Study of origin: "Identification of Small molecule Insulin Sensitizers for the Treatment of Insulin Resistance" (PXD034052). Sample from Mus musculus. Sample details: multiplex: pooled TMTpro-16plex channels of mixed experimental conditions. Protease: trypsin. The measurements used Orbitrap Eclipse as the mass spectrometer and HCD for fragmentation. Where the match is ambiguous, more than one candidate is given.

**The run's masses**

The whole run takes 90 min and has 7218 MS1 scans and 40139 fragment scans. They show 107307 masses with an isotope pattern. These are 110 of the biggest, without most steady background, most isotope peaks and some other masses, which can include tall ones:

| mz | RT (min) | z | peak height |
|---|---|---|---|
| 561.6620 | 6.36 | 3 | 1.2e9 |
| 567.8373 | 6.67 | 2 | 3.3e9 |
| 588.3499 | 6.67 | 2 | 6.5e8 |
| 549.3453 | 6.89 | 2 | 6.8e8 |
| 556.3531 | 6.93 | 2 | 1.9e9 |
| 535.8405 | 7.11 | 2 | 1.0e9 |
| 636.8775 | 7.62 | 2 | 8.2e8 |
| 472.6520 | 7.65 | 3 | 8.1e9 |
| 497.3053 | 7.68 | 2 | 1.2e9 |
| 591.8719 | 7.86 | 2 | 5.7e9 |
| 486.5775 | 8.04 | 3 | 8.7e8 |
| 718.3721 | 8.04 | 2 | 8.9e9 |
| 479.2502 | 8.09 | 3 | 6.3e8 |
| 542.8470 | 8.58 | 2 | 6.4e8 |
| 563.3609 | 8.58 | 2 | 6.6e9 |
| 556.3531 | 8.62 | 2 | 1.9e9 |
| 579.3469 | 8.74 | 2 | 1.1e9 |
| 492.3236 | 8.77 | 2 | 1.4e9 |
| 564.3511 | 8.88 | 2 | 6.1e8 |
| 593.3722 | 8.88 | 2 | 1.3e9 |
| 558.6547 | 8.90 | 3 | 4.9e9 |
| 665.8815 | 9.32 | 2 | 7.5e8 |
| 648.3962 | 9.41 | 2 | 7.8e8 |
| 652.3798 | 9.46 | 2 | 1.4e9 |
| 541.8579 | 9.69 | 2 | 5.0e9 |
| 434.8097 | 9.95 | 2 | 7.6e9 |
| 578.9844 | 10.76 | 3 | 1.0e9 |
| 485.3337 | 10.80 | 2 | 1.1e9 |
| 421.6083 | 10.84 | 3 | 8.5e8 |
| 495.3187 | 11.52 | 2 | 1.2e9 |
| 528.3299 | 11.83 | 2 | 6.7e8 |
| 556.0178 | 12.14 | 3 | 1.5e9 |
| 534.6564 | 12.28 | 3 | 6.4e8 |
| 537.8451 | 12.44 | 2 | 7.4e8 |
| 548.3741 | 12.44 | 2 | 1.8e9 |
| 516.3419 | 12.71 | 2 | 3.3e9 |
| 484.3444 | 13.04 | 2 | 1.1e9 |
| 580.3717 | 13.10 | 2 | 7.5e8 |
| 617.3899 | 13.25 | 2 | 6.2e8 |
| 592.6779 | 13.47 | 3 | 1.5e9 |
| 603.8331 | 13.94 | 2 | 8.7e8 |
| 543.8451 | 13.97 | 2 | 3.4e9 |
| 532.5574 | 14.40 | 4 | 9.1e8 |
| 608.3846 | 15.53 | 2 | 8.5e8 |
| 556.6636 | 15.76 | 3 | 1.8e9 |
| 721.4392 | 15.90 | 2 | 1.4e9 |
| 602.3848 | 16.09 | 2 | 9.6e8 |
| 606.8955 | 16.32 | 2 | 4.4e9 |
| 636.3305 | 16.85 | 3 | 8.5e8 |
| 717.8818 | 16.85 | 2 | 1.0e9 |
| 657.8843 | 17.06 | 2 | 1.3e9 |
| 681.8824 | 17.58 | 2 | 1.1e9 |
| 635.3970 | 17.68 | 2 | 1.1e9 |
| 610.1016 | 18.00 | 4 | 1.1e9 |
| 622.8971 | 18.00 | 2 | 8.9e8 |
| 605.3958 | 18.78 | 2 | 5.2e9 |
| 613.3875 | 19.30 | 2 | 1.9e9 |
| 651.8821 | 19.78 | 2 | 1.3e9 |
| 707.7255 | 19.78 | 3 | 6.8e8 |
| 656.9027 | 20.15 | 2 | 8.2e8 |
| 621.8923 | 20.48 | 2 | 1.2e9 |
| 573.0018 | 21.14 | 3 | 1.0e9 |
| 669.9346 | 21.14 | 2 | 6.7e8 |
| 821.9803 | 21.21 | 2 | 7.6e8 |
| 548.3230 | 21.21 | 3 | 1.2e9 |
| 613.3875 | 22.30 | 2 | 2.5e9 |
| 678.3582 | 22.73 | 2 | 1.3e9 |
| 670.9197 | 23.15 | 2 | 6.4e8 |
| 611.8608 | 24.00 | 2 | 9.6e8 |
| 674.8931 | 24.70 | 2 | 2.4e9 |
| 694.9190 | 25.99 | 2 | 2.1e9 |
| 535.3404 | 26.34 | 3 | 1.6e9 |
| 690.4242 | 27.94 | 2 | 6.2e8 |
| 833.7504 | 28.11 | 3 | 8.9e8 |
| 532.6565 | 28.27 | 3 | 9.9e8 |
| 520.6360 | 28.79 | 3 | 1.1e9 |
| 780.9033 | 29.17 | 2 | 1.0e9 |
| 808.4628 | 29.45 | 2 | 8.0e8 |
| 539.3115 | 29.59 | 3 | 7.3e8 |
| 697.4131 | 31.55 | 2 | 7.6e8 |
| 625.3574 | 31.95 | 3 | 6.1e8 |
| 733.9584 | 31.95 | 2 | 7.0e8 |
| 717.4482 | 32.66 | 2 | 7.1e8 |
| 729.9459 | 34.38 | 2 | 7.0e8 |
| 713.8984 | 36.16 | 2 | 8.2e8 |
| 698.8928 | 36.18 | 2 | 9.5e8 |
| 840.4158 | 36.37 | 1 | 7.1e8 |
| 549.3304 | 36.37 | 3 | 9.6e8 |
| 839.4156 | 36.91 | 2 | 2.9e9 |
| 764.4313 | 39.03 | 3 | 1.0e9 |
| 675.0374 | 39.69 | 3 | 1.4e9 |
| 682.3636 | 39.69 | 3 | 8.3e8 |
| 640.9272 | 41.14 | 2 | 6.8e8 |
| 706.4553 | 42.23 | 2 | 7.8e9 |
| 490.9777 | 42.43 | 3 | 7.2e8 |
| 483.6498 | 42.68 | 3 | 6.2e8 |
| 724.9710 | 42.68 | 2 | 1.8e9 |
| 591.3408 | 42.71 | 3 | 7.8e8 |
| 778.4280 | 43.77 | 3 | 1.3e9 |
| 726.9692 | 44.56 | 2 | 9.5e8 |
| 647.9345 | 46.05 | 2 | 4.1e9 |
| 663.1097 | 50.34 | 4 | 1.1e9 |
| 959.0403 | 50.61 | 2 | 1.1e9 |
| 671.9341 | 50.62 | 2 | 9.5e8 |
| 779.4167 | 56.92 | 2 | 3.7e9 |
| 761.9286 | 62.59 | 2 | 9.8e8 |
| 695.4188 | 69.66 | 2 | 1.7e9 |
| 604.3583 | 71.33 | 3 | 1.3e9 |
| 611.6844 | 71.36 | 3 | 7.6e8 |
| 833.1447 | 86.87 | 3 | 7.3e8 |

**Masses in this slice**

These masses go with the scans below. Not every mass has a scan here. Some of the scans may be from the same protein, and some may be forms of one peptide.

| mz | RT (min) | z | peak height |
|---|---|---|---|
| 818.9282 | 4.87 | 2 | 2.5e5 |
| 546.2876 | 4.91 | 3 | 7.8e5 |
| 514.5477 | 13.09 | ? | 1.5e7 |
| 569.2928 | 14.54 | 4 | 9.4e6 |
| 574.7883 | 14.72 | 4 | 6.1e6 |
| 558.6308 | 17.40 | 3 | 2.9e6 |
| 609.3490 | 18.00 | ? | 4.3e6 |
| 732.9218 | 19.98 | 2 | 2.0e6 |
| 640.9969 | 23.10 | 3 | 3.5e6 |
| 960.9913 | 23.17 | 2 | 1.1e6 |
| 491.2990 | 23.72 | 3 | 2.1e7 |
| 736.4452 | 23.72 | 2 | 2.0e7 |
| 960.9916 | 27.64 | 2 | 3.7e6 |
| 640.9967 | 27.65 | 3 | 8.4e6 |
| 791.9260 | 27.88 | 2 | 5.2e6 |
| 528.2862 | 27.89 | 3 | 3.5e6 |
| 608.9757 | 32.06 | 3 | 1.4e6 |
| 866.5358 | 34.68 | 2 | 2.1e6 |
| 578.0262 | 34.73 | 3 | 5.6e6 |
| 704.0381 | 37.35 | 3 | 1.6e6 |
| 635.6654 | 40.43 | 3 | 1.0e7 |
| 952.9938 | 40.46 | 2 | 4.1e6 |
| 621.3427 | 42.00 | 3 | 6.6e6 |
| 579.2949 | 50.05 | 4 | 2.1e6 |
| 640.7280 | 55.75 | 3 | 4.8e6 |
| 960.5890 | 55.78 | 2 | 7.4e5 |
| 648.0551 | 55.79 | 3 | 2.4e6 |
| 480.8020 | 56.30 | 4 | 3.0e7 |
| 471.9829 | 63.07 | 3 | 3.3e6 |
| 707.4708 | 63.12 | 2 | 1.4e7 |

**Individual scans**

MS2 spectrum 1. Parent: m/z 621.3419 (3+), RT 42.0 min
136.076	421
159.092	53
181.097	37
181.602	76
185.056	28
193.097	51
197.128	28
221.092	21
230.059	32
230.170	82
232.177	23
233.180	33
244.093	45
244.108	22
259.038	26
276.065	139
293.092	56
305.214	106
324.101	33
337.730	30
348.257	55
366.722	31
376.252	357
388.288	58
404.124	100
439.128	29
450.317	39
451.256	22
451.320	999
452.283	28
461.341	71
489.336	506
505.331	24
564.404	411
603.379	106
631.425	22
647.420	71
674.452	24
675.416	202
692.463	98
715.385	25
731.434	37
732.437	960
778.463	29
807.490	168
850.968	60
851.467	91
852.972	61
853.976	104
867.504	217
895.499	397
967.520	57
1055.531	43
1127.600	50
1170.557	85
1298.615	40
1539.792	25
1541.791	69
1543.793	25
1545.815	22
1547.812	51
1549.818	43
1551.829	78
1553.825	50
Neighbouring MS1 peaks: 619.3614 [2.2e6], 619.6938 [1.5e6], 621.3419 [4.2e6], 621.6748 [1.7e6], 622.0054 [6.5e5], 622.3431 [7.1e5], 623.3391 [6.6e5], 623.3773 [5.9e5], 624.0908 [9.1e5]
Fragment matches: 451.320 y1 | 564.404 y2 | 692.463 y3 | 807.490 y4 | 967.520 y5 | 376.252 b1 | 489.336 b2 | 675.416 b3 | 732.437 b4 | 895.499 b5 | 1055.531 b6 | 1170.557 b7 | 1298.615 b8 | 674.452 y3-H2O | 348.257 a1 | 461.341 a2 | 647.420 a3 | 867.504 a5 | 193.097 GY-CO internal | 221.092 GY internal | 244.093 DQ internal | 244.108 WG internal | 276.065 C[Carbamidomethyl]D internal | 324.101 YC[Carbamidomethyl] internal | 404.124 C[Carbamidomethyl]DQ internal | 439.128 YC[Carbamidomethyl]D internal | 136.076 immonium Y | 159.092 immonium W | 305.214 whole tag
Best hit: [TMTpro]-AIWGYC[Carbamidomethyl]DQLK[TMTpro] (confidence 99%)
Protein: Importin-9 (Ipo9, Q91YE6)

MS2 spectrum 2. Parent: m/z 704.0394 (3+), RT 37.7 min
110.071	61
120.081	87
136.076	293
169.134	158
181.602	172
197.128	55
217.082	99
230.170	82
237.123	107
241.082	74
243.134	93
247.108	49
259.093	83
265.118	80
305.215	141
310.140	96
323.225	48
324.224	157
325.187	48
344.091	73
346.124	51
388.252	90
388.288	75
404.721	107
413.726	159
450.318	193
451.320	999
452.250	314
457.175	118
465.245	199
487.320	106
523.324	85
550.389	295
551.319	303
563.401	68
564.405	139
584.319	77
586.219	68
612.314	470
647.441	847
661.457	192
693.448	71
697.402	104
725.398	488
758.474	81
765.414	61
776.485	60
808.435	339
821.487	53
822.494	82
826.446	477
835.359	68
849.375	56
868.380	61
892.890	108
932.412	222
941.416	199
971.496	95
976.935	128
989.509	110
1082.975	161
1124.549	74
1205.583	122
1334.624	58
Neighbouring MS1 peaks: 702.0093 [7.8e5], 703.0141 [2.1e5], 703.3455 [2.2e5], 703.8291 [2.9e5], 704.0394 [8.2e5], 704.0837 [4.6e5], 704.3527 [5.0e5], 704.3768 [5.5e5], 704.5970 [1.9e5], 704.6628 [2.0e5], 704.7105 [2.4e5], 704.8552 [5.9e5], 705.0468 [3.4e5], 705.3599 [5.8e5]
Fragment matches: 451.320 y1 | 550.389 y2 | 647.441 y3 | 324.224 y3++ | 776.485 y4 | 465.245 b1 | 612.314 b2 | 725.398 b3 | 826.446 b4 | 989.509 b5 | 1205.583 b7 | 1334.624 b8 | 758.474 y4-H2O | 808.435 b4-H2O | 971.496 b5-H2O | 584.319 a2 | 697.402 a3 | 169.134 PV-CO internal | 197.128 PV internal | 217.082 TD internal | 237.123 TY-CO internal | 241.082 EE-H2O internal | 247.108 TY-H2O internal | 259.093 EE internal | 265.118 TY internal | 346.124 TDE internal | 120.081 immonium F | 136.076 immonium Y | 305.215 whole tag
Best hit: [TMTpro]-C[Carbamidomethyl]FITYTDEEPVK[TMTpro] (confidence 99%)
Protein: Heterogeneous nuclear ribonucleoprotein D-like (Hnrnpdl, Q9Z130)

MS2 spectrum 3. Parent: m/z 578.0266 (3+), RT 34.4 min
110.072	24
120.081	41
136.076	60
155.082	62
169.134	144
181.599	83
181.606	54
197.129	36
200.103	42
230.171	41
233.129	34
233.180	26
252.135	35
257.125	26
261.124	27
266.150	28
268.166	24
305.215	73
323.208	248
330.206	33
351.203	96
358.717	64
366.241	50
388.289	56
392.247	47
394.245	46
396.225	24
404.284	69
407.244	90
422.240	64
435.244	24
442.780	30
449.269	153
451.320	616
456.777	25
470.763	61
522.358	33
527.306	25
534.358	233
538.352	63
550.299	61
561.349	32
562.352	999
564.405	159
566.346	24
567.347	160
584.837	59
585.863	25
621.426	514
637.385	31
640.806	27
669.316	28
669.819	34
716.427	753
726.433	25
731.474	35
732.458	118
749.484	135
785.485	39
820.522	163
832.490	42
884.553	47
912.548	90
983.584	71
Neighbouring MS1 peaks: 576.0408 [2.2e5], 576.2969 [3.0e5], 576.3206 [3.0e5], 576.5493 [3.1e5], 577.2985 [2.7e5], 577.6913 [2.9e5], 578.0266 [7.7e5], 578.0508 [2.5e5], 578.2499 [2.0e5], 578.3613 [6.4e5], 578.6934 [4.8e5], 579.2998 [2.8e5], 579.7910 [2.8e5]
Fragment matches: 451.320 y1 | 564.405 y2 | 621.426 y3 | 749.484 y4 | 820.522 y5 | 585.863 y9++ | 392.247 b1 | 449.269 b2 | 562.352 b3 | 716.427 b5 | 912.548 b7 | 983.584 b8 | 731.474 y4-H2O | 732.458 y4-NH3 | 534.358 a3 | 884.553 a7 | 155.082 PG internal | 169.134 PV-CO internal | 197.129 PV internal | 200.103 AQ internal | 252.135 PGP internal | 257.125 AQG internal | 268.166 GLP internal | 351.203 PGPV internal | 396.225 PVAQ internal | 422.240 PGPVA internal | 550.299 PGPVAQ internal | 305.215 whole tag
Best hit: [TMTpro]-SGLPGPVAQGLK[TMTpro] (confidence 99%)
Protein: Importin-9 (Ipo9, Q91YE6)

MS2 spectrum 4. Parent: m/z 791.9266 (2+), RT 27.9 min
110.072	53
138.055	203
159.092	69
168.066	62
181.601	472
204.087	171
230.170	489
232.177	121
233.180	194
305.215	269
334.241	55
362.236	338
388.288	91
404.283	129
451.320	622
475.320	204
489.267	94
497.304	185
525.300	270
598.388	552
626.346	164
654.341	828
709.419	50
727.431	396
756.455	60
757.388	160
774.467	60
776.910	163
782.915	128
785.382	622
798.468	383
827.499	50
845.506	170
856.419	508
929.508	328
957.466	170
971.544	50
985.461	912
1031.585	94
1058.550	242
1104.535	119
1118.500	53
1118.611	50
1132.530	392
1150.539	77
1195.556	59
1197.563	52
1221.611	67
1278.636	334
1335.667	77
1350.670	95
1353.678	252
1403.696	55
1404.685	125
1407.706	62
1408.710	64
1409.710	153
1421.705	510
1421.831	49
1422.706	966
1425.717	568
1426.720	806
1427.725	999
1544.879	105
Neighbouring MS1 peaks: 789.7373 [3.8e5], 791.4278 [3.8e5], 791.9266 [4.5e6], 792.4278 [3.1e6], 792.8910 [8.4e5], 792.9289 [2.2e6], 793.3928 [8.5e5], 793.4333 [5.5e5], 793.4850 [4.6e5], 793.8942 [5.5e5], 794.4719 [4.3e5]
Fragment matches: 451.320 y1 | 598.388 y2 | 727.431 y3 | 798.468 y4 | 929.508 y5 | 1058.550 y6 | 1221.611 y7 | 362.236 b1 | 525.300 b2 | 654.341 b3 | 785.382 b4 | 856.419 b5 | 985.461 b6 | 1132.530 b7 | 709.419 y3-H2O | 334.241 a1 | 497.304 a2 | 626.346 a3 | 757.388 a4 | 957.466 a6 | 1104.535 a7 | 782.915 precursor-H2O++ | 305.215 whole tag
Best hit: [TMTpro]-GYEMAEFK[TMTpro] (confidence 99%)
Protein: mRNA turnover protein 4 homolog (Mrto4, Q9D0I8)

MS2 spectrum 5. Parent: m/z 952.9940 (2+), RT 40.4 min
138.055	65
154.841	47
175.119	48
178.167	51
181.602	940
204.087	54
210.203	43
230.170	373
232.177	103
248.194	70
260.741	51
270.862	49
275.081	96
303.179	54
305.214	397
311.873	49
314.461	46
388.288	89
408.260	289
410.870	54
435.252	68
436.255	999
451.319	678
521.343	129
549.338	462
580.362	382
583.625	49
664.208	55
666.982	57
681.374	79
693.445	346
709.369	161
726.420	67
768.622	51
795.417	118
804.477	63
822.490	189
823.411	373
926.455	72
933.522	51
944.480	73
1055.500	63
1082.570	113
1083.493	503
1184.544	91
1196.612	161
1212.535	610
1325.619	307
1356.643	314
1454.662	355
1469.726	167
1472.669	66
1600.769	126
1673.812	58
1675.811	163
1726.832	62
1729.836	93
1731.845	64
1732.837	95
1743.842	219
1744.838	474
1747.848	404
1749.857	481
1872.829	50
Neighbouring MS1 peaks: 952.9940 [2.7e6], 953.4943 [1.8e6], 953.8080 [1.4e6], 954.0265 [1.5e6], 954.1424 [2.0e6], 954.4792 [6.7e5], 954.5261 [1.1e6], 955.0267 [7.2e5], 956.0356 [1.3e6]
Fragment matches: 451.319 y1 | 580.362 y2 | 693.445 y3 | 822.490 y4 | 1082.570 y6 | 1196.612 y7 | 1356.643 y8 | 1469.726 y9 | 436.255 b1 | 549.338 b2 | 709.369 b3 | 823.411 b4 | 1083.493 b6 | 1212.535 b7 | 1325.619 b8 | 1454.662 b9 | 804.477 y4-H2O | 933.522 y5-H2O | 408.260 a1 | 521.343 a2 | 681.374 a3 | 795.417 a4 | 1055.500 a6 | 1184.544 a7 | 944.480 precursor-NH3++ | 275.081 C[Carbamidomethyl]N internal | 305.214 whole tag
Best hit: [TMTpro]-MIC[Carbamidomethyl]NMEELEK[TMTpro] (confidence 99%)
Protein: Importin-9 (Ipo9, Q91YE6)

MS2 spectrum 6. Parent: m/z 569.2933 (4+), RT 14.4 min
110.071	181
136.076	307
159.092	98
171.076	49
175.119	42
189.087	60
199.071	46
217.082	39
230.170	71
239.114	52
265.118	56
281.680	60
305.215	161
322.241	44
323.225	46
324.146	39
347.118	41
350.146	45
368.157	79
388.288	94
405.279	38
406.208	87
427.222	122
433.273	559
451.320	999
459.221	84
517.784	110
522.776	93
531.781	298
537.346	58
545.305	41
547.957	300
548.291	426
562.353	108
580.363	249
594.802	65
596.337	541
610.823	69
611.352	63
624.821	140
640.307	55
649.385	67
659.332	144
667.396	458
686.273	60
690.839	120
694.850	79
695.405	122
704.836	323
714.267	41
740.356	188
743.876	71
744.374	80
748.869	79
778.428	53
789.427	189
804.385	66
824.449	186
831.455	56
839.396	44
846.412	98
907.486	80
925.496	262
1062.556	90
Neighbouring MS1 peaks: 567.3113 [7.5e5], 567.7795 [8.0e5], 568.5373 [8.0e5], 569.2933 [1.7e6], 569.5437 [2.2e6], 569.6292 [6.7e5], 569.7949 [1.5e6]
Fragment matches: 451.320 y1 | 580.363 y2 | 667.396 y3 | 433.273 b1 | 596.337 b2 | 695.405 b3 | 824.449 b4 | 925.496 b5 | 1062.556 b6 | 531.781 b6++ | 624.821 b7++ | 704.836 b8++ | 740.356 b9++ | 804.385 b10++ | 562.353 y2-H2O | 281.680 y2-H2O++ | 649.385 y3-H2O | 778.428 y4-NH3 | 907.486 b5-H2O | 522.776 b6-H2O++ | 405.279 a1 | 189.087 SE-CO internal | 199.071 SE-H2O internal | 217.082 SE internal | 239.114 TH internal | 324.146 HW internal | 347.118 WC[Carbamidomethyl] internal | 350.146 ETH-H2O internal | 368.157 ETH internal | 110.071 immonium H | 136.076 immonium Y | 159.092 immonium W | 305.215 whole tag
Best hit: [TMTpro]-QYVETHWC[Carbamidomethyl]AQSEK[TMTpro] (confidence 99%)
Protein: Importin-9 (Ipo9, Q91YE6)

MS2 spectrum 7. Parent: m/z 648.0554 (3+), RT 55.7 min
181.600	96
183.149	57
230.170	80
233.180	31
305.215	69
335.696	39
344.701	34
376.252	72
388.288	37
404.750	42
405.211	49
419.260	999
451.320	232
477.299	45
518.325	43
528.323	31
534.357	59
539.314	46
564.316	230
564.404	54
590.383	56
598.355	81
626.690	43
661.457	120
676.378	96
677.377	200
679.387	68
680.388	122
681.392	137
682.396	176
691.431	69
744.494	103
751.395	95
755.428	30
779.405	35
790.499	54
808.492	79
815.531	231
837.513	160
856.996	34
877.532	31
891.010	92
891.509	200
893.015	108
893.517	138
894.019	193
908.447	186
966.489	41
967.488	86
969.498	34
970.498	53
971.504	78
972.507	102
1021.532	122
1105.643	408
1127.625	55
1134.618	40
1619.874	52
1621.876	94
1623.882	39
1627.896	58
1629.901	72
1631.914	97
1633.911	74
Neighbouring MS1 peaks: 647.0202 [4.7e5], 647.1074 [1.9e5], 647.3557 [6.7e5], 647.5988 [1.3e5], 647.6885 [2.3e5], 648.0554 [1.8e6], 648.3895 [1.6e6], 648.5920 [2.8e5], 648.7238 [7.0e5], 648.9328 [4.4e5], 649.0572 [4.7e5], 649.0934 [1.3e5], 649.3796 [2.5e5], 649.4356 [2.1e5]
Fragment matches: 451.320 y1 | 564.404 y2 | 661.457 y3 | 815.531 y5 | 376.252 b1 | 477.299 b2 | 590.383 b3 | 691.431 b4 | 790.499 b5 | 877.532 b6 | 1127.625 b8 | 305.215 whole tag
Best hit: [TMTpro]-ATLTVSLDPGPLK[TMTpro] plus a sodium ion in place of a proton (+21.982 Da), site not determined (confidence 90%)
Protein: mRNA turnover protein 4 homolog (Mrto4, Q9D0I8)

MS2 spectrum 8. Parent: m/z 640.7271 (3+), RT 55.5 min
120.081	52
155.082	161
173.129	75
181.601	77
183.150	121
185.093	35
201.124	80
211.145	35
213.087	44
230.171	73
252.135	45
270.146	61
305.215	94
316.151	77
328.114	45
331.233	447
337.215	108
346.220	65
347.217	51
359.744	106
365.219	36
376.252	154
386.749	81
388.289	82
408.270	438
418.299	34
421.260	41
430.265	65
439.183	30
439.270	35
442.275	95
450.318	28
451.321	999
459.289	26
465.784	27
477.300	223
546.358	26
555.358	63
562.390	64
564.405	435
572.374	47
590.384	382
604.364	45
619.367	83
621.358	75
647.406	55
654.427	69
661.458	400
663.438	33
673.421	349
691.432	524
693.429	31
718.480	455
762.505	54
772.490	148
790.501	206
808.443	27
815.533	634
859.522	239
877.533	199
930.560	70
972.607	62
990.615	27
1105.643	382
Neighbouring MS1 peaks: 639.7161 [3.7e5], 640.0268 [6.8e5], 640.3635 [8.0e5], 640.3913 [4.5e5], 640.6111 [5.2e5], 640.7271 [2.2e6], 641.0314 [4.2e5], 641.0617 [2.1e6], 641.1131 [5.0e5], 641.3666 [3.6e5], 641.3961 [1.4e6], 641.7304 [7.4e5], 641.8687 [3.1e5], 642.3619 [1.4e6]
Against scan 7, the neutral mass is about 21.98 Da lighter. The peaks in common include scan 7's b3, b4, b5, b6, y1, y2, y3 and y5. Shifted by that mass: scan 7's b8 to 1105.643.
Fragment matches: 451.321 y1 | 564.405 y2 | 661.458 y3 | 331.233 y3++ | 718.480 y4 | 359.744 y4++ | 815.533 y5 | 408.270 y5++ | 930.560 y6 | 465.784 y6++ | 376.252 b1 | 477.300 b2 | 590.384 b3 | 691.432 b4 | 790.501 b5 | 877.533 b6 | 990.615 b7 | 1105.643 b8 | 459.289 b2-H2O | 572.374 b3-H2O | 673.421 b4-H2O | 772.490 b5-H2O | 859.522 b6-H2O | 972.607 b7-H2O | 562.390 a3 | 663.438 a4 | 762.505 a5 | 155.082 PG internal | 173.129 TV-CO internal | 183.150 PL-CO internal | 185.093 DP-CO internal | 201.124 TV internal | 211.145 PL internal | 213.087 DP internal | 252.135 PGP internal | 316.151 SLD internal | 365.219 PGPL internal | 305.215 whole tag
Best hit: [TMTpro]-ATLTVSLDPGPLK[TMTpro] (confidence 99%)
Protein: mRNA turnover protein 4 homolog (Mrto4, Q9D0I8)

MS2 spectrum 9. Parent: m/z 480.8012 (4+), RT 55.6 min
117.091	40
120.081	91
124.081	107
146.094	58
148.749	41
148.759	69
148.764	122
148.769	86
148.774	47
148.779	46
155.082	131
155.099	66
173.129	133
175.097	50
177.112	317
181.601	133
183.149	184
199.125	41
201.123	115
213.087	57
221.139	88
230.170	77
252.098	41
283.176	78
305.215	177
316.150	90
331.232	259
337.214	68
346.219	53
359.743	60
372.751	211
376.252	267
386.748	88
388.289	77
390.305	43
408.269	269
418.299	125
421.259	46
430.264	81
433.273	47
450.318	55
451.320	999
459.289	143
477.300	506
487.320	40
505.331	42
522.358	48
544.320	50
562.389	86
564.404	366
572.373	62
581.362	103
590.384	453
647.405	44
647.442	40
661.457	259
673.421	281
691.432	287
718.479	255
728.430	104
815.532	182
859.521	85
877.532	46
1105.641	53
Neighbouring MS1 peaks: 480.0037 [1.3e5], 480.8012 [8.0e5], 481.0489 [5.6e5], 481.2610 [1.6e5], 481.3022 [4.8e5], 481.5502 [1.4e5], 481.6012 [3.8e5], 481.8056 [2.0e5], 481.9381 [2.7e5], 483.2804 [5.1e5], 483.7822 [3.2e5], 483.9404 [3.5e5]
The same neutral mass as scan 8, at another charge and at about the same time. The peaks in common include that scan's y1, y2, y3, y3++, y4, y4++, y5 and y5++.
Fragment matches: 451.320 y1 | 564.404 y2 | 661.457 y3 | 331.232 y3++ | 718.479 y4 | 359.743 y4++ | 815.532 y5 | 408.269 y5++ | 376.252 b1 | 477.300 b2 | 590.384 b3 | 691.432 b4 | 877.532 b6 | 1105.641 b8 | 459.289 b2-H2O | 572.373 b3-H2O | 673.421 b4-H2O | 859.521 b6-H2O | 562.389 a3 | 155.082 PG internal | 173.129 TV-CO internal | 201.123 TV internal | 213.087 DP internal | 316.150 SLD internal | 305.215 whole tag
Best hit: [TMTpro]-ATLTVSLDPGPLK[TMTpro] (confidence 90%)
Protein: mRNA turnover protein 4 homolog (Mrto4, Q9D0I8)

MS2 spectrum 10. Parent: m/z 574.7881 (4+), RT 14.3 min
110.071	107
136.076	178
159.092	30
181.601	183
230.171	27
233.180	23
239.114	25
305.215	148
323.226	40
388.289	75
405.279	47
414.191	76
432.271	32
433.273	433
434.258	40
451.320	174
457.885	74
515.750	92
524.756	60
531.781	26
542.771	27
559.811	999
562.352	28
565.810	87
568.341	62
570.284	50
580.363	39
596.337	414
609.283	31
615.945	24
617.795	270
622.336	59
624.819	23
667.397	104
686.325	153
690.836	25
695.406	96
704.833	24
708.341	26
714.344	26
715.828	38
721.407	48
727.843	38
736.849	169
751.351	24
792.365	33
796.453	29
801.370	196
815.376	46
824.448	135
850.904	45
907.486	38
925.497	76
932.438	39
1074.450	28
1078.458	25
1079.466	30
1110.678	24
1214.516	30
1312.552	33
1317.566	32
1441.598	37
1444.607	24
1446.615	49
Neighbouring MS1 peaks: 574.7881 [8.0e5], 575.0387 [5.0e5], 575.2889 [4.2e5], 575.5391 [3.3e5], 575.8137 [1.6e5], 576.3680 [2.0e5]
Fragment matches: none
Best hit: no reliable match

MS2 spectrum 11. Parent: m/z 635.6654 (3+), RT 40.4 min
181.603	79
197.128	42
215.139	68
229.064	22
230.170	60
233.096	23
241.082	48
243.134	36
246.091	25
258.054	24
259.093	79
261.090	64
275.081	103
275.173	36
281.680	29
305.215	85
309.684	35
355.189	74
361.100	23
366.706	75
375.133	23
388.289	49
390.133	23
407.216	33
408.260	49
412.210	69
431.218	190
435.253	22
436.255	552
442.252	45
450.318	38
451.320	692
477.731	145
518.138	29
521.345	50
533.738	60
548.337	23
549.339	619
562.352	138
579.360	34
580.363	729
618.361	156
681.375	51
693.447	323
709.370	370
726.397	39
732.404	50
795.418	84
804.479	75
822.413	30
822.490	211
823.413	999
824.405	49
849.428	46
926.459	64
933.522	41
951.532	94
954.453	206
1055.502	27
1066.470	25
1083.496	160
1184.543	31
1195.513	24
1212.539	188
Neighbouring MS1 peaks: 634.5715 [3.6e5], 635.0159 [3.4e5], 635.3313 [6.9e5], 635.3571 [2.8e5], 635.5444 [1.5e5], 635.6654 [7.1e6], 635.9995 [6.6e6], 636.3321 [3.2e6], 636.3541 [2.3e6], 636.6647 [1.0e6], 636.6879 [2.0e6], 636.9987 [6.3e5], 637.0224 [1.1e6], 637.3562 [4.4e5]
The same neutral mass as scan 5, at another charge and at about the same time. The peaks in common include that scan's b3, b4, b6, b7, y1, y2, y3 and y4.
Fragment matches: 451.320 y1 | 580.363 y2 | 693.447 y3 | 822.490 y4 | 951.532 y5 | 436.255 b1 | 549.339 b2 | 709.370 b3 | 823.413 b4 | 954.453 b5 | 1083.496 b6 | 1212.539 b7 | 562.352 y2-H2O | 281.680 y2-H2O++ | 804.479 y4-H2O | 933.522 y5-H2O | 1066.470 b6-NH3 | 1195.513 b7-NH3 | 408.260 a1 | 521.345 a2 | 681.375 a3 | 795.418 a4 | 926.459 a5 | 1055.502 a6 | 1184.543 a7 | 215.139 EL-CO internal | 233.096 ME-CO internal | 241.082 EE-H2O internal | 243.134 EL internal | 246.091 NM internal | 259.093 EE internal | 261.090 ME internal | 275.081 C[Carbamidomethyl]N internal | 375.133 NME internal | 390.133 MEE internal | 305.215 whole tag
Best hit: [TMTpro]-MIC[Carbamidomethyl]NMEELEK[TMTpro] (confidence 99%)
Protein: Importin-9 (Ipo9, Q91YE6)

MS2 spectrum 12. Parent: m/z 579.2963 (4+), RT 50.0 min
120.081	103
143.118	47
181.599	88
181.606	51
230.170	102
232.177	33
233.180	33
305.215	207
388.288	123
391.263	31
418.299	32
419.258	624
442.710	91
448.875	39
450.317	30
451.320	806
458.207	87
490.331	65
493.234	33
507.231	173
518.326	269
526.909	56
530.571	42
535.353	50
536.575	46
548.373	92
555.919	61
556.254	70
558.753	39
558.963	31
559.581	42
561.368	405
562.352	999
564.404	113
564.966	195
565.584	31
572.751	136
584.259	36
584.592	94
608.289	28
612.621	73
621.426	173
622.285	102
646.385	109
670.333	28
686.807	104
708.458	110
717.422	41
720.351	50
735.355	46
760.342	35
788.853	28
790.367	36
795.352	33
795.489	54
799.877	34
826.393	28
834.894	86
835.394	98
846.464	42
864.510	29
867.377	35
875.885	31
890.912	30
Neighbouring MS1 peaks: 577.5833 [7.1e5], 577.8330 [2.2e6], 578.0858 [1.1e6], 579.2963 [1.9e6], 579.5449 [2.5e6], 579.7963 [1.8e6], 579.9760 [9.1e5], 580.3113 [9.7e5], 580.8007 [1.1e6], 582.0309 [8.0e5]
Fragment matches: none
Best hit: unidentified

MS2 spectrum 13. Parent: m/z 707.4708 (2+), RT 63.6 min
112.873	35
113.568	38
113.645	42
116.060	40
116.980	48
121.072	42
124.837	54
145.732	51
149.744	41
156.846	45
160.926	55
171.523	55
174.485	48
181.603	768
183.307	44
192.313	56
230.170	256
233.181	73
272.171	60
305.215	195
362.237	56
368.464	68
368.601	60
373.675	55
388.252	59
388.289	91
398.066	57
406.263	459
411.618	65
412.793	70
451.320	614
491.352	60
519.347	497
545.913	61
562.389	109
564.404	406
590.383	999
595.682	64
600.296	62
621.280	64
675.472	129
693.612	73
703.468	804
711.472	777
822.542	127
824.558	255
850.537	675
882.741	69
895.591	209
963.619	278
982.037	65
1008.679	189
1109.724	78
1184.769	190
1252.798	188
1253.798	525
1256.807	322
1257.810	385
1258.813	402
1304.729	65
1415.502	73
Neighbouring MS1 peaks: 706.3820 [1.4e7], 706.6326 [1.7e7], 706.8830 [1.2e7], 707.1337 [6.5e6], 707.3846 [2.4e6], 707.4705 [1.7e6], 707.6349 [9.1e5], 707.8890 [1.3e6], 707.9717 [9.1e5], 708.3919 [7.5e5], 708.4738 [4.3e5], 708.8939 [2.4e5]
Fragment matches: 451.320 y1 | 564.404 y2 | 711.472 y3 | 824.558 y4 | 895.591 y5 | 1008.679 y6 | 406.263 b1 | 519.347 b2 | 590.383 b3 | 703.468 b4 | 850.537 b5 | 963.619 b6 | 491.352 a2 | 562.389 a3 | 675.472 a4 | 822.542 a5 | 305.215 whole tag
Best hit: [TMTpro]-TIAIFLK[TMTpro] (confidence 99%)
Protein: Importin-9 (Ipo9, Q91YE6)

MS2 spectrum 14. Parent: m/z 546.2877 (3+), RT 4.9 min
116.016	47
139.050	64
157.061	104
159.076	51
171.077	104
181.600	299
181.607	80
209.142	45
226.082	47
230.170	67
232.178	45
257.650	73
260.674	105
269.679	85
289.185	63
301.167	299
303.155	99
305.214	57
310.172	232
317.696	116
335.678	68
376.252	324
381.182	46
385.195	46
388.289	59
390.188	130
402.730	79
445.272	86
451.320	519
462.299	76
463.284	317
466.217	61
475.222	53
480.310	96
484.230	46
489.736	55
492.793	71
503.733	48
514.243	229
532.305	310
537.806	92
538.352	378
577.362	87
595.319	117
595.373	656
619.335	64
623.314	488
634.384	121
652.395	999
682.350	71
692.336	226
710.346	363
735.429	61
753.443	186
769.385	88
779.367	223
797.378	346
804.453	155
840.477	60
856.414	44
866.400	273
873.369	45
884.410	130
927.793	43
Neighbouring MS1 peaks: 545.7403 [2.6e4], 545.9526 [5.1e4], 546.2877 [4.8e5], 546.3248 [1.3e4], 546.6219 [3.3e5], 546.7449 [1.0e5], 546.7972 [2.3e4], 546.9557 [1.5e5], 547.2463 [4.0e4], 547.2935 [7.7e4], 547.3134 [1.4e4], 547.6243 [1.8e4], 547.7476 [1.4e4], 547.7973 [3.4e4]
Fragment matches: 451.320 y1 | 538.352 y2 | 269.679 y2++ | 595.373 y3 | 652.395 y4 | 753.443 y5 | 840.477 y6 | 376.252 b1 | 463.284 b2 | 623.314 b3 | 710.346 b4 | 797.378 b5 | 884.410 b6 | 260.674 y2-H2O++ | 577.362 y3-H2O | 289.185 y3-H2O++ | 634.384 y4-H2O | 317.696 y4-H2O++ | 735.429 y5-H2O | 445.272 b2-H2O | 692.336 b4-H2O | 779.367 b5-H2O | 866.400 b6-H2O | 595.319 a3 | 682.350 a4 | 769.385 a5 | 856.414 a6 | 159.076 TG internal | 305.214 whole tag
Best hit: [TMTpro]-ASC[Carbamidomethyl]SSSTGGSK[TMTpro] (confidence 99%)
Protein: Glycogen [starch] synthase, muscle (Gys1, Q9Z1E4)

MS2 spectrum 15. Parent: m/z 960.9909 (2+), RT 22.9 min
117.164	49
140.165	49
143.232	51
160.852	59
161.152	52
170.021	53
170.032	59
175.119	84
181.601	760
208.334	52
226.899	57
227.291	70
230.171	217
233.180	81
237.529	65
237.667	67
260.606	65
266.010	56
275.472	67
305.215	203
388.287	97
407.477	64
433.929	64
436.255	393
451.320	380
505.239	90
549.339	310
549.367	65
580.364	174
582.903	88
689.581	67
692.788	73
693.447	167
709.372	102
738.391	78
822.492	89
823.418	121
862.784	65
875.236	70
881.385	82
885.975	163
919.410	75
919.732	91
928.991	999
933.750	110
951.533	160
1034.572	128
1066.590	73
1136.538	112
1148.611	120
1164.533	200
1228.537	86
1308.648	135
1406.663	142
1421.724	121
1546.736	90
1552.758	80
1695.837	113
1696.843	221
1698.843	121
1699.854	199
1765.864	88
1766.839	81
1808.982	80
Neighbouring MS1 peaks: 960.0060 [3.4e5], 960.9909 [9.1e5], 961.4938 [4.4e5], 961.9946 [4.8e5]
Against scan 11, this peptide measures about 15.99 Da heavier. The peaks in common include that scan's b2, b3, b4, y1, y2, y3, y4 and y5. Shifted by that mass: scan 11's b7 to 1228.537.
Fragment matches: 451.320 y1 | 580.364 y2 | 693.447 y3 | 822.492 y4 | 951.533 y5 | 436.255 b1 | 549.339 b2 | 709.372 b3 | 823.418 b4 | 1228.537 b7 | 1034.572 y6-CH4SO | 1148.611 y7-CH4SO | 1308.648 y8-CH4SO | 1421.724 y9-CH4SO | 1164.533 b7-CH4SO | 1406.663 b9-CH4SO | 928.991 precursor-CH4SO++ | 305.215 whole tag
Best hit: [TMTpro]-MIC[Carbamidomethyl]NM[Oxidation]EELEK[TMTpro] (confidence 99%)
Protein: Importin-9 (Ipo9, Q91YE6)

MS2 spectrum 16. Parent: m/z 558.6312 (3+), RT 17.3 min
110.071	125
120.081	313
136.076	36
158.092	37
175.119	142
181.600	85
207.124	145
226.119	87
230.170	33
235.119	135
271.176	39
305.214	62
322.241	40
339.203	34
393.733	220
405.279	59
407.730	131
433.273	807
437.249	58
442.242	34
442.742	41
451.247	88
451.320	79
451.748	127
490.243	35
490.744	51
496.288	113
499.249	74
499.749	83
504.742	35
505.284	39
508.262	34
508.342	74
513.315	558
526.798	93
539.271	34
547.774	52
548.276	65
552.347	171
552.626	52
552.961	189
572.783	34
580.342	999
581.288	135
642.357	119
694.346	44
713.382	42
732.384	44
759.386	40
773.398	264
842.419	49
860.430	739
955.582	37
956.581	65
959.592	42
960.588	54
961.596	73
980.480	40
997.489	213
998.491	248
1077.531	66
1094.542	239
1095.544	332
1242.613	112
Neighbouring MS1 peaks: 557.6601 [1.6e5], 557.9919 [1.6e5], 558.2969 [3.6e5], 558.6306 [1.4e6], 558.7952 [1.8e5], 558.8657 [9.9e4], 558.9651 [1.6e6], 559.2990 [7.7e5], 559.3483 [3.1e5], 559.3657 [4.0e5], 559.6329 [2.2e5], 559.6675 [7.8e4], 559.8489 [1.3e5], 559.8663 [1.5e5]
Fragment matches: 175.119 y1 | 513.315 y4 | 642.357 y5 | 773.398 y6 | 860.430 y7 | 997.489 y8 | 499.249 y8++ | 1094.542 y9 | 547.774 y9++ | 433.273 b1 | 580.342 b2 | 407.730 b4++ | 451.247 b5++ | 581.288 b7++ | 158.092 y1-NH3 | 271.176 y2-NH3 | 496.288 y4-NH3 | 842.419 y7-H2O | 490.243 y8-H2O++ | 442.242 b5-H2O++ | 405.279 a1 | 552.347 a2 | 552.626 precursor-H2O+++ | 207.124 PH-CO internal | 226.119 PQ internal | 235.119 PH internal | 339.203 PQL internal | 110.071 immonium H | 120.081 immonium F | 305.214 whole tag | 499.749 y8++ 13C | 548.276 y9++ 13C | 998.491 y8 13C
Best hit: [TMTpro]-QFPHSMEPQLR (confidence 99%)
Protein: mRNA turnover protein 4 homolog (Mrto4, Q9D0I8)

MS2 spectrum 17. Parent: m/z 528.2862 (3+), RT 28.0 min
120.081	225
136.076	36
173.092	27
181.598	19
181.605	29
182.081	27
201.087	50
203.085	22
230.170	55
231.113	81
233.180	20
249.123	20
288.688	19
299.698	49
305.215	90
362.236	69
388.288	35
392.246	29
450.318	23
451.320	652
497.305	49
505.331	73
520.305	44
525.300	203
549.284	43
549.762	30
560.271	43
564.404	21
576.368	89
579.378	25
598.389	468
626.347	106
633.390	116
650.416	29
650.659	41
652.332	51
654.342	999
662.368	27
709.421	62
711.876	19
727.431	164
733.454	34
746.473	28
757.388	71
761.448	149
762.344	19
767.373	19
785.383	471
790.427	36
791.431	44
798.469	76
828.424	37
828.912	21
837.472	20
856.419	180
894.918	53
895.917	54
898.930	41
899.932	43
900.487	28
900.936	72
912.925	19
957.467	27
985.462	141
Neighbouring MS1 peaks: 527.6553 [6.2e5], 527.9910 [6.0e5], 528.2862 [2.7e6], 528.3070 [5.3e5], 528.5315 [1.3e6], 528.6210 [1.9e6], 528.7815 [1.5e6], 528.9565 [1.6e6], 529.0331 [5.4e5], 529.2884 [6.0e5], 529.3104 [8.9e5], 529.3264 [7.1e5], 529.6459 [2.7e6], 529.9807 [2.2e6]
Same neutral mass as scan 4, at another charge and at about the same time. Shared peaks include that scan's b3, b4, b5, b6, y1, y2, y3 and y4.
Fragment matches: 451.320 y1 | 598.389 y2 | 299.698 y2++ | 727.431 y3 | 798.469 y4 | 362.236 b1 | 525.300 b2 | 654.342 b3 | 785.383 b4 | 856.419 b5 | 985.462 b6 | 709.421 y3-H2O | 767.373 b4-H2O | 497.305 a2 | 626.347 a3 | 757.388 a4 | 828.424 a5 | 957.467 a6 | 173.092 AE-CO internal | 201.087 AE internal | 203.085 MA internal | 120.081 immonium F | 136.076 immonium Y | 305.215 whole tag
Best hit: [TMTpro]-GYEMAEFK[TMTpro] (confidence 99%)
Protein: mRNA turnover protein 4 homolog (Mrto4, Q9D0I8)

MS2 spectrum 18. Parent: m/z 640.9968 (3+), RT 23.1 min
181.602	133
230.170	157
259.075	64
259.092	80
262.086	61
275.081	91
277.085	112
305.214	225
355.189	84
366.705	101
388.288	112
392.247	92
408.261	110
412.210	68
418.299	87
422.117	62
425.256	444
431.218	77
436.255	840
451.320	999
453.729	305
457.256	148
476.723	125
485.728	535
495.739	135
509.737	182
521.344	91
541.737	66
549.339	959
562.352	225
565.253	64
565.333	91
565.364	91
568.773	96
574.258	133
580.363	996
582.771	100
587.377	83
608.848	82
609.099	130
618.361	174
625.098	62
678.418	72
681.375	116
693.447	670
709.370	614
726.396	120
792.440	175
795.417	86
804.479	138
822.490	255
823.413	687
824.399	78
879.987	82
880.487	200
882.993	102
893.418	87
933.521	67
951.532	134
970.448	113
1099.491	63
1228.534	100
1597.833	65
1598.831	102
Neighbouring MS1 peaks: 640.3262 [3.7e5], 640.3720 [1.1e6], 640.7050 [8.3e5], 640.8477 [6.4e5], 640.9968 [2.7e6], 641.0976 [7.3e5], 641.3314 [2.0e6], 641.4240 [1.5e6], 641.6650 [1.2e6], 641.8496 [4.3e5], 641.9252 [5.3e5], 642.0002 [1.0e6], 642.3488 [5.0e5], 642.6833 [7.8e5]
Same neutral mass as scan 15, at another charge and at about the same time. The peaks in common include scan 15's b3, b4, b7, y1, y2, y3, y4 and y5.
Fragment matches: 451.320 y1 | 580.363 y2 | 693.447 y3 | 822.490 y4 | 951.532 y5 | 436.255 b1 | 549.339 b2 | 709.370 b3 | 823.413 b4 | 970.448 b5 | 1099.491 b6 | 1228.534 b7 | 562.352 y2-H2O | 804.479 y4-H2O | 933.521 y5-H2O | 408.261 a1 | 521.344 a2 | 681.375 a3 | 795.417 a4 | 259.075 M[Oxidation]E-H2O internal | 259.092 EE internal | 262.086 NM[Oxidation] internal | 275.081 C[Carbamidomethyl]N internal | 277.085 M[Oxidation]E internal | 422.117 C[Carbamidomethyl]NM[Oxidation] internal | 305.214 whole tag
Best hit: [TMTpro]-MIC[Carbamidomethyl]NM[Oxidation]EELEK[TMTpro] (confidence 99%)
Protein: Importin-9 (Ipo9, Q91YE6)

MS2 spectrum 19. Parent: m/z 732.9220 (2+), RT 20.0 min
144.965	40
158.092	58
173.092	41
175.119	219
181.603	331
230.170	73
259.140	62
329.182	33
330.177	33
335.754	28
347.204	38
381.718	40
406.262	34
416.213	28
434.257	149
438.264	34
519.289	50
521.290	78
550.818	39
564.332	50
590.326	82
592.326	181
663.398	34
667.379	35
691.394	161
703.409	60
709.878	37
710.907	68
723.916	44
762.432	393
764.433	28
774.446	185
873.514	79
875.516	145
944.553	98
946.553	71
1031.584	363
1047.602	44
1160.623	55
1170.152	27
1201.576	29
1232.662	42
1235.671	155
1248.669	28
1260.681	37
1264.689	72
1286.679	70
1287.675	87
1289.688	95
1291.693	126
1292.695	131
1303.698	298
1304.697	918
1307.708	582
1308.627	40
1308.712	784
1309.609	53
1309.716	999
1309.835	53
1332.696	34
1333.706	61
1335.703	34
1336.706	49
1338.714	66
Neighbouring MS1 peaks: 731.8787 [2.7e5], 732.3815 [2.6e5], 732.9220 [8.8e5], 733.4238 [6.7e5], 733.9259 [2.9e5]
Fragment matches: 175.119 y1 | 347.204 y3 | 519.289 y5 | 590.326 y6 | 703.409 y7 | 774.446 y8 | 873.514 y9 | 944.553 y10 | 1031.584 y11 | 434.257 b1 | 521.290 b2 | 592.326 b3 | 691.394 b4 | 762.432 b5 | 875.516 b6 | 946.553 b7 | 1047.602 b8 | 158.092 y1-NH3 | 259.140 y2-NH3 | 330.177 y3-NH3 | 406.262 a1 | 564.332 a3 | 663.398 a4 | 723.916 precursor-H2O++ | 329.182 SAVA internal
Best hit: [TMTpro]-ESAVALATAATR (confidence 99%)
Protein: Importin-9 (Ipo9, Q91YE6)

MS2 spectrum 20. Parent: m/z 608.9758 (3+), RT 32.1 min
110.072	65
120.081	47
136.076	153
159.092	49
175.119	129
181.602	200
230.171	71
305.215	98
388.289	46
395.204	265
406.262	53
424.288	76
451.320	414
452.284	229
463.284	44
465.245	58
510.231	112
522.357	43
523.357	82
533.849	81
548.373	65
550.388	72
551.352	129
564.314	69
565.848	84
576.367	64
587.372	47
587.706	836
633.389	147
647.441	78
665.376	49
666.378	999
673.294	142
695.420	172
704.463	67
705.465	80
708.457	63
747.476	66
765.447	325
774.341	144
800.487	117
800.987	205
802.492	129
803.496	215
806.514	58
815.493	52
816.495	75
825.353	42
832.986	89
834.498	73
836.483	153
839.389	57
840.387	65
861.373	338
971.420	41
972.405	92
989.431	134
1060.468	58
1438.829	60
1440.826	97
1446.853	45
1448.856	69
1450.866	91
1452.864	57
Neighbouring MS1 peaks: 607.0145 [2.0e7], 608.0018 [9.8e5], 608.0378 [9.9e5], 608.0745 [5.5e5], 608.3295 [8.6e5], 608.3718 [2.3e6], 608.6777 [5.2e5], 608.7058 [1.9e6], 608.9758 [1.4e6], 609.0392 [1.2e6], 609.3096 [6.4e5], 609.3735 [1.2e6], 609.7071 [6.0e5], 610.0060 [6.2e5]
Fragment matches: 175.119 y1 | 395.204 y3 | 510.231 y4 | 673.294 y5 | 774.341 y6 | 861.373 y7 | 989.431 y8 | 1060.468 y9 | 452.284 b1 | 551.352 b2 | 666.378 b3 | 765.447 b4 | 836.483 b5 | 971.420 y8-H2O | 972.405 y8-NH3 | 424.288 a1 | 523.357 a2 | 120.081 immonium F | 136.076 immonium Y | 305.215 whole tag
Best hit: [TMTpro]-FVDVAQSTYDYGR (confidence 99%)
Protein: SEC14 domain and spectrin repeat-containing protein 1 (Sestd1, Q80UK0)

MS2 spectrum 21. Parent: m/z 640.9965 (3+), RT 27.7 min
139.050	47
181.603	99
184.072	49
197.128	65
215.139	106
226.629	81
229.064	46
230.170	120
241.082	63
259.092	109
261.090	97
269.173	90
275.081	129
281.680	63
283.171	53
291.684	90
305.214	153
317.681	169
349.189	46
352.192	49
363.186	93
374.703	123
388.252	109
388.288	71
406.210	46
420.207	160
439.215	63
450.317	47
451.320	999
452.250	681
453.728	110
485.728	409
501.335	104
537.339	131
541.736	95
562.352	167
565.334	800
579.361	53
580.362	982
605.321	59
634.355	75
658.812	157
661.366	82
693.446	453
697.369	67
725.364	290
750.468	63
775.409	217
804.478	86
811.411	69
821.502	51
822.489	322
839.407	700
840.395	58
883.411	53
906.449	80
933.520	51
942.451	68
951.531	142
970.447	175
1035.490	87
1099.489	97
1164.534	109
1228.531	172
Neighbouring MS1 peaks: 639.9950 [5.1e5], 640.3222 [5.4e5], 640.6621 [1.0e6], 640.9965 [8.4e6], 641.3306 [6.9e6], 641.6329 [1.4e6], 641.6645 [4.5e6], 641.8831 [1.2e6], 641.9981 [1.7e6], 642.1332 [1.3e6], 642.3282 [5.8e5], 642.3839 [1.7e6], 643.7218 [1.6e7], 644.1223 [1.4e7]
Same neutral mass as scan 15, in a different charge state, but 5 min later. A modification may sit on another residue here, which would move the fragments between the two sites. Recurring here: scan 15's b7, y1, y2, y3, y4 and y5.
Fragment matches: 451.320 y1 | 580.362 y2 | 693.446 y3 | 822.489 y4 | 951.531 y5 | 452.250 b1 | 565.334 b2 | 725.364 b3 | 839.407 b4 | 970.447 b5 | 1099.489 b6 | 1228.531 b7 | 562.352 y2-H2O | 281.680 y2-H2O++ | 804.478 y4-H2O | 933.520 y5-H2O | 501.335 b2-CH4SO | 661.366 b3-CH4SO | 775.409 b4-CH4SO | 906.449 b5-CH4SO | 1035.490 b6-CH4SO | 1164.534 b7-CH4SO | 537.339 a2 | 697.369 a3 | 811.411 a4 | 942.451 a5 | 241.082 EE-H2O internal | 259.092 EE internal | 261.090 ME internal | 275.081 C[Carbamidomethyl]N internal | 305.214 whole tag
Best hit: [TMTpro]-M[Oxidation]IC[Carbamidomethyl]NMEELEK[TMTpro] (confidence 99%)
Protein: Importin-9 (Ipo9, Q91YE6)

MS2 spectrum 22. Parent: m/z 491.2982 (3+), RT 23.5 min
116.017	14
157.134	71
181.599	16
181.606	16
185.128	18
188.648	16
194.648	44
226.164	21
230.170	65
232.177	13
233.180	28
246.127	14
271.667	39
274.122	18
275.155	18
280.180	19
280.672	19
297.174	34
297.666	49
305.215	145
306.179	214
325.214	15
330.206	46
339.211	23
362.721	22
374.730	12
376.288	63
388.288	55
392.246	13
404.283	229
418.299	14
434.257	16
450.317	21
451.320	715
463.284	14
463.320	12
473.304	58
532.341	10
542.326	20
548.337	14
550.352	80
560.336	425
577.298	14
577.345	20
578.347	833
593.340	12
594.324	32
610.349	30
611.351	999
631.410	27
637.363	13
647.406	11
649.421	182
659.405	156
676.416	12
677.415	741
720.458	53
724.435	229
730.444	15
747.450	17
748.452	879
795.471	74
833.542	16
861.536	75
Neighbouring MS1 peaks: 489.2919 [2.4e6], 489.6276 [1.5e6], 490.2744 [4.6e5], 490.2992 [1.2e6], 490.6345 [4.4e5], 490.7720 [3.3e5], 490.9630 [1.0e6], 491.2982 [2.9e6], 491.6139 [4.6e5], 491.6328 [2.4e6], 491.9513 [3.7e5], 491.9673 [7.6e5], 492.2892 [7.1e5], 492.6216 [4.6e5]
Fragment matches: 451.320 y1 | 226.164 y1++ | 611.351 y2 | 306.179 y2++ | 724.435 y3 | 362.721 y3++ | 795.471 y4 | 404.283 b1 | 578.347 b3 | 677.415 b4 | 748.452 b5 | 861.536 b6 | 593.340 y2-H2O | 594.324 y2-NH3 | 297.666 y2-NH3++ | 473.304 b2-H2O | 560.336 b3-H2O | 659.405 b4-H2O | 730.444 b5-H2O | 376.288 a1 | 463.320 a2 | 550.352 a3 | 649.421 a4 | 720.458 a5 | 833.542 a6 | 157.134 AL-CO internal | 185.128 AL internal | 246.127 LC[Carbamidomethyl]-CO internal | 274.122 LC[Carbamidomethyl] internal | 305.215 whole tag
Best hit: [TMTpro]-VSSVALC[Carbamidomethyl]K[TMTpro] (confidence 99%)
Protein: Importin-9 (Ipo9, Q91YE6)

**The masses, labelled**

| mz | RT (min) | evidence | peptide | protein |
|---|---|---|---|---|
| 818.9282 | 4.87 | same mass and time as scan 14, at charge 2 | [TMTpro]-ASC[Carbamidomethyl]SSSTGGSK[TMTpro] | Gys1 |
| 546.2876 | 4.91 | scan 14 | [TMTpro]-ASC[Carbamidomethyl]SSSTGGSK[TMTpro] | Gys1 |
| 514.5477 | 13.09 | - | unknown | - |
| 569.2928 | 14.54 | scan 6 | [TMTpro]-QYVETHWC[Carbamidomethyl]AQSEK[TMTpro] | Ipo9 |
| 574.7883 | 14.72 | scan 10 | unknown | - |
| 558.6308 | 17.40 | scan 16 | [TMTpro]-QFPHSMEPQLR | Mrto4 |
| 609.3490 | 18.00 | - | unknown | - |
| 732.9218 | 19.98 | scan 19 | [TMTpro]-ESAVALATAATR | Ipo9 |
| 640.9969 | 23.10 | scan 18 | [TMTpro]-MIC[Carbamidomethyl]NM[Oxidation]EELEK[TMTpro] | Ipo9 |
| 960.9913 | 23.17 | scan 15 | [TMTpro]-MIC[Carbamidomethyl]NM[Oxidation]EELEK[TMTpro] | Ipo9 |
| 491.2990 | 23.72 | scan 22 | [TMTpro]-VSSVALC[Carbamidomethyl]K[TMTpro] | Ipo9 |
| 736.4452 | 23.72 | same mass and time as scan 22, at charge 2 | [TMTpro]-VSSVALC[Carbamidomethyl]K[TMTpro] | Ipo9 |
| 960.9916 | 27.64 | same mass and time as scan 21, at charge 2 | [TMTpro]-M[Oxidation]IC[Carbamidomethyl]NMEELEK[TMTpro] | Ipo9 |
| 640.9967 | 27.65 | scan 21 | [TMTpro]-M[Oxidation]IC[Carbamidomethyl]NMEELEK[TMTpro] | Ipo9 |
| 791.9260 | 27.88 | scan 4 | [TMTpro]-GYEMAEFK[TMTpro] | Mrto4 |
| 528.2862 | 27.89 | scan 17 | [TMTpro]-GYEMAEFK[TMTpro] | Mrto4 |
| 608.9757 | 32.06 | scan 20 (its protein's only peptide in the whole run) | [TMTpro]-FVDVAQSTYDYGR | Sestd1 (rests on one peptide) |
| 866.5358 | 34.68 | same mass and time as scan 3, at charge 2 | [TMTpro]-SGLPGPVAQGLK[TMTpro] | Ipo9 |
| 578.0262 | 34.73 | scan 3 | [TMTpro]-SGLPGPVAQGLK[TMTpro] | Ipo9 |
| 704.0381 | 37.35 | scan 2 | [TMTpro]-C[Carbamidomethyl]FITYTDEEPVK[TMTpro] | Hnrnpdl |
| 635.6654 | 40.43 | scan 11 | [TMTpro]-MIC[Carbamidomethyl]NMEELEK[TMTpro] | Ipo9 |
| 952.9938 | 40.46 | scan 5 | [TMTpro]-MIC[Carbamidomethyl]NMEELEK[TMTpro] | Ipo9 |
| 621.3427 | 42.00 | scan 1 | [TMTpro]-AIWGYC[Carbamidomethyl]DQLK[TMTpro] | Ipo9 |
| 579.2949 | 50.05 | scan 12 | unknown | - |
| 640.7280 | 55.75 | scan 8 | [TMTpro]-ATLTVSLDPGPLK[TMTpro] | Mrto4 |
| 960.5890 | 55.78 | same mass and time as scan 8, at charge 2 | [TMTpro]-ATLTVSLDPGPLK[TMTpro] | Mrto4 |
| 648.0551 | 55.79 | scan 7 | [TMTpro]-ATLTVSLDPGPLK[TMTpro], carrying a sodium ion in place of a proton (+21.982 Da) at an undetermined site | Mrto4 |
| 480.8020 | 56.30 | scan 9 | [TMTpro]-ATLTVSLDPGPLK[TMTpro] | Mrto4 |
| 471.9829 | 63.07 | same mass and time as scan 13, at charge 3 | [TMTpro]-TIAIFLK[TMTpro] | Ipo9 |
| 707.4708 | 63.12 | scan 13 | [TMTpro]-TIAIFLK[TMTpro] | Ipo9 |

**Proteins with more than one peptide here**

- Scans 1, 3, 5, 6, 11, 13, 15, 18, 19, 21 and 22: 7 peptides of Importin-9 (Ipo9, Q91YE6). These scans cover residues 11-22, 83-95, 221-230, 416-427, 540-549, 609-615 and 858-865 of its 1041 residues.
- Scans 4, 7, 8, 9, 16 and 17: 3 peptides of mRNA turnover protein 4 homolog (Mrto4, Q9D0I8). These scans cover residues 131-154 and 194-201 of its 239 residues.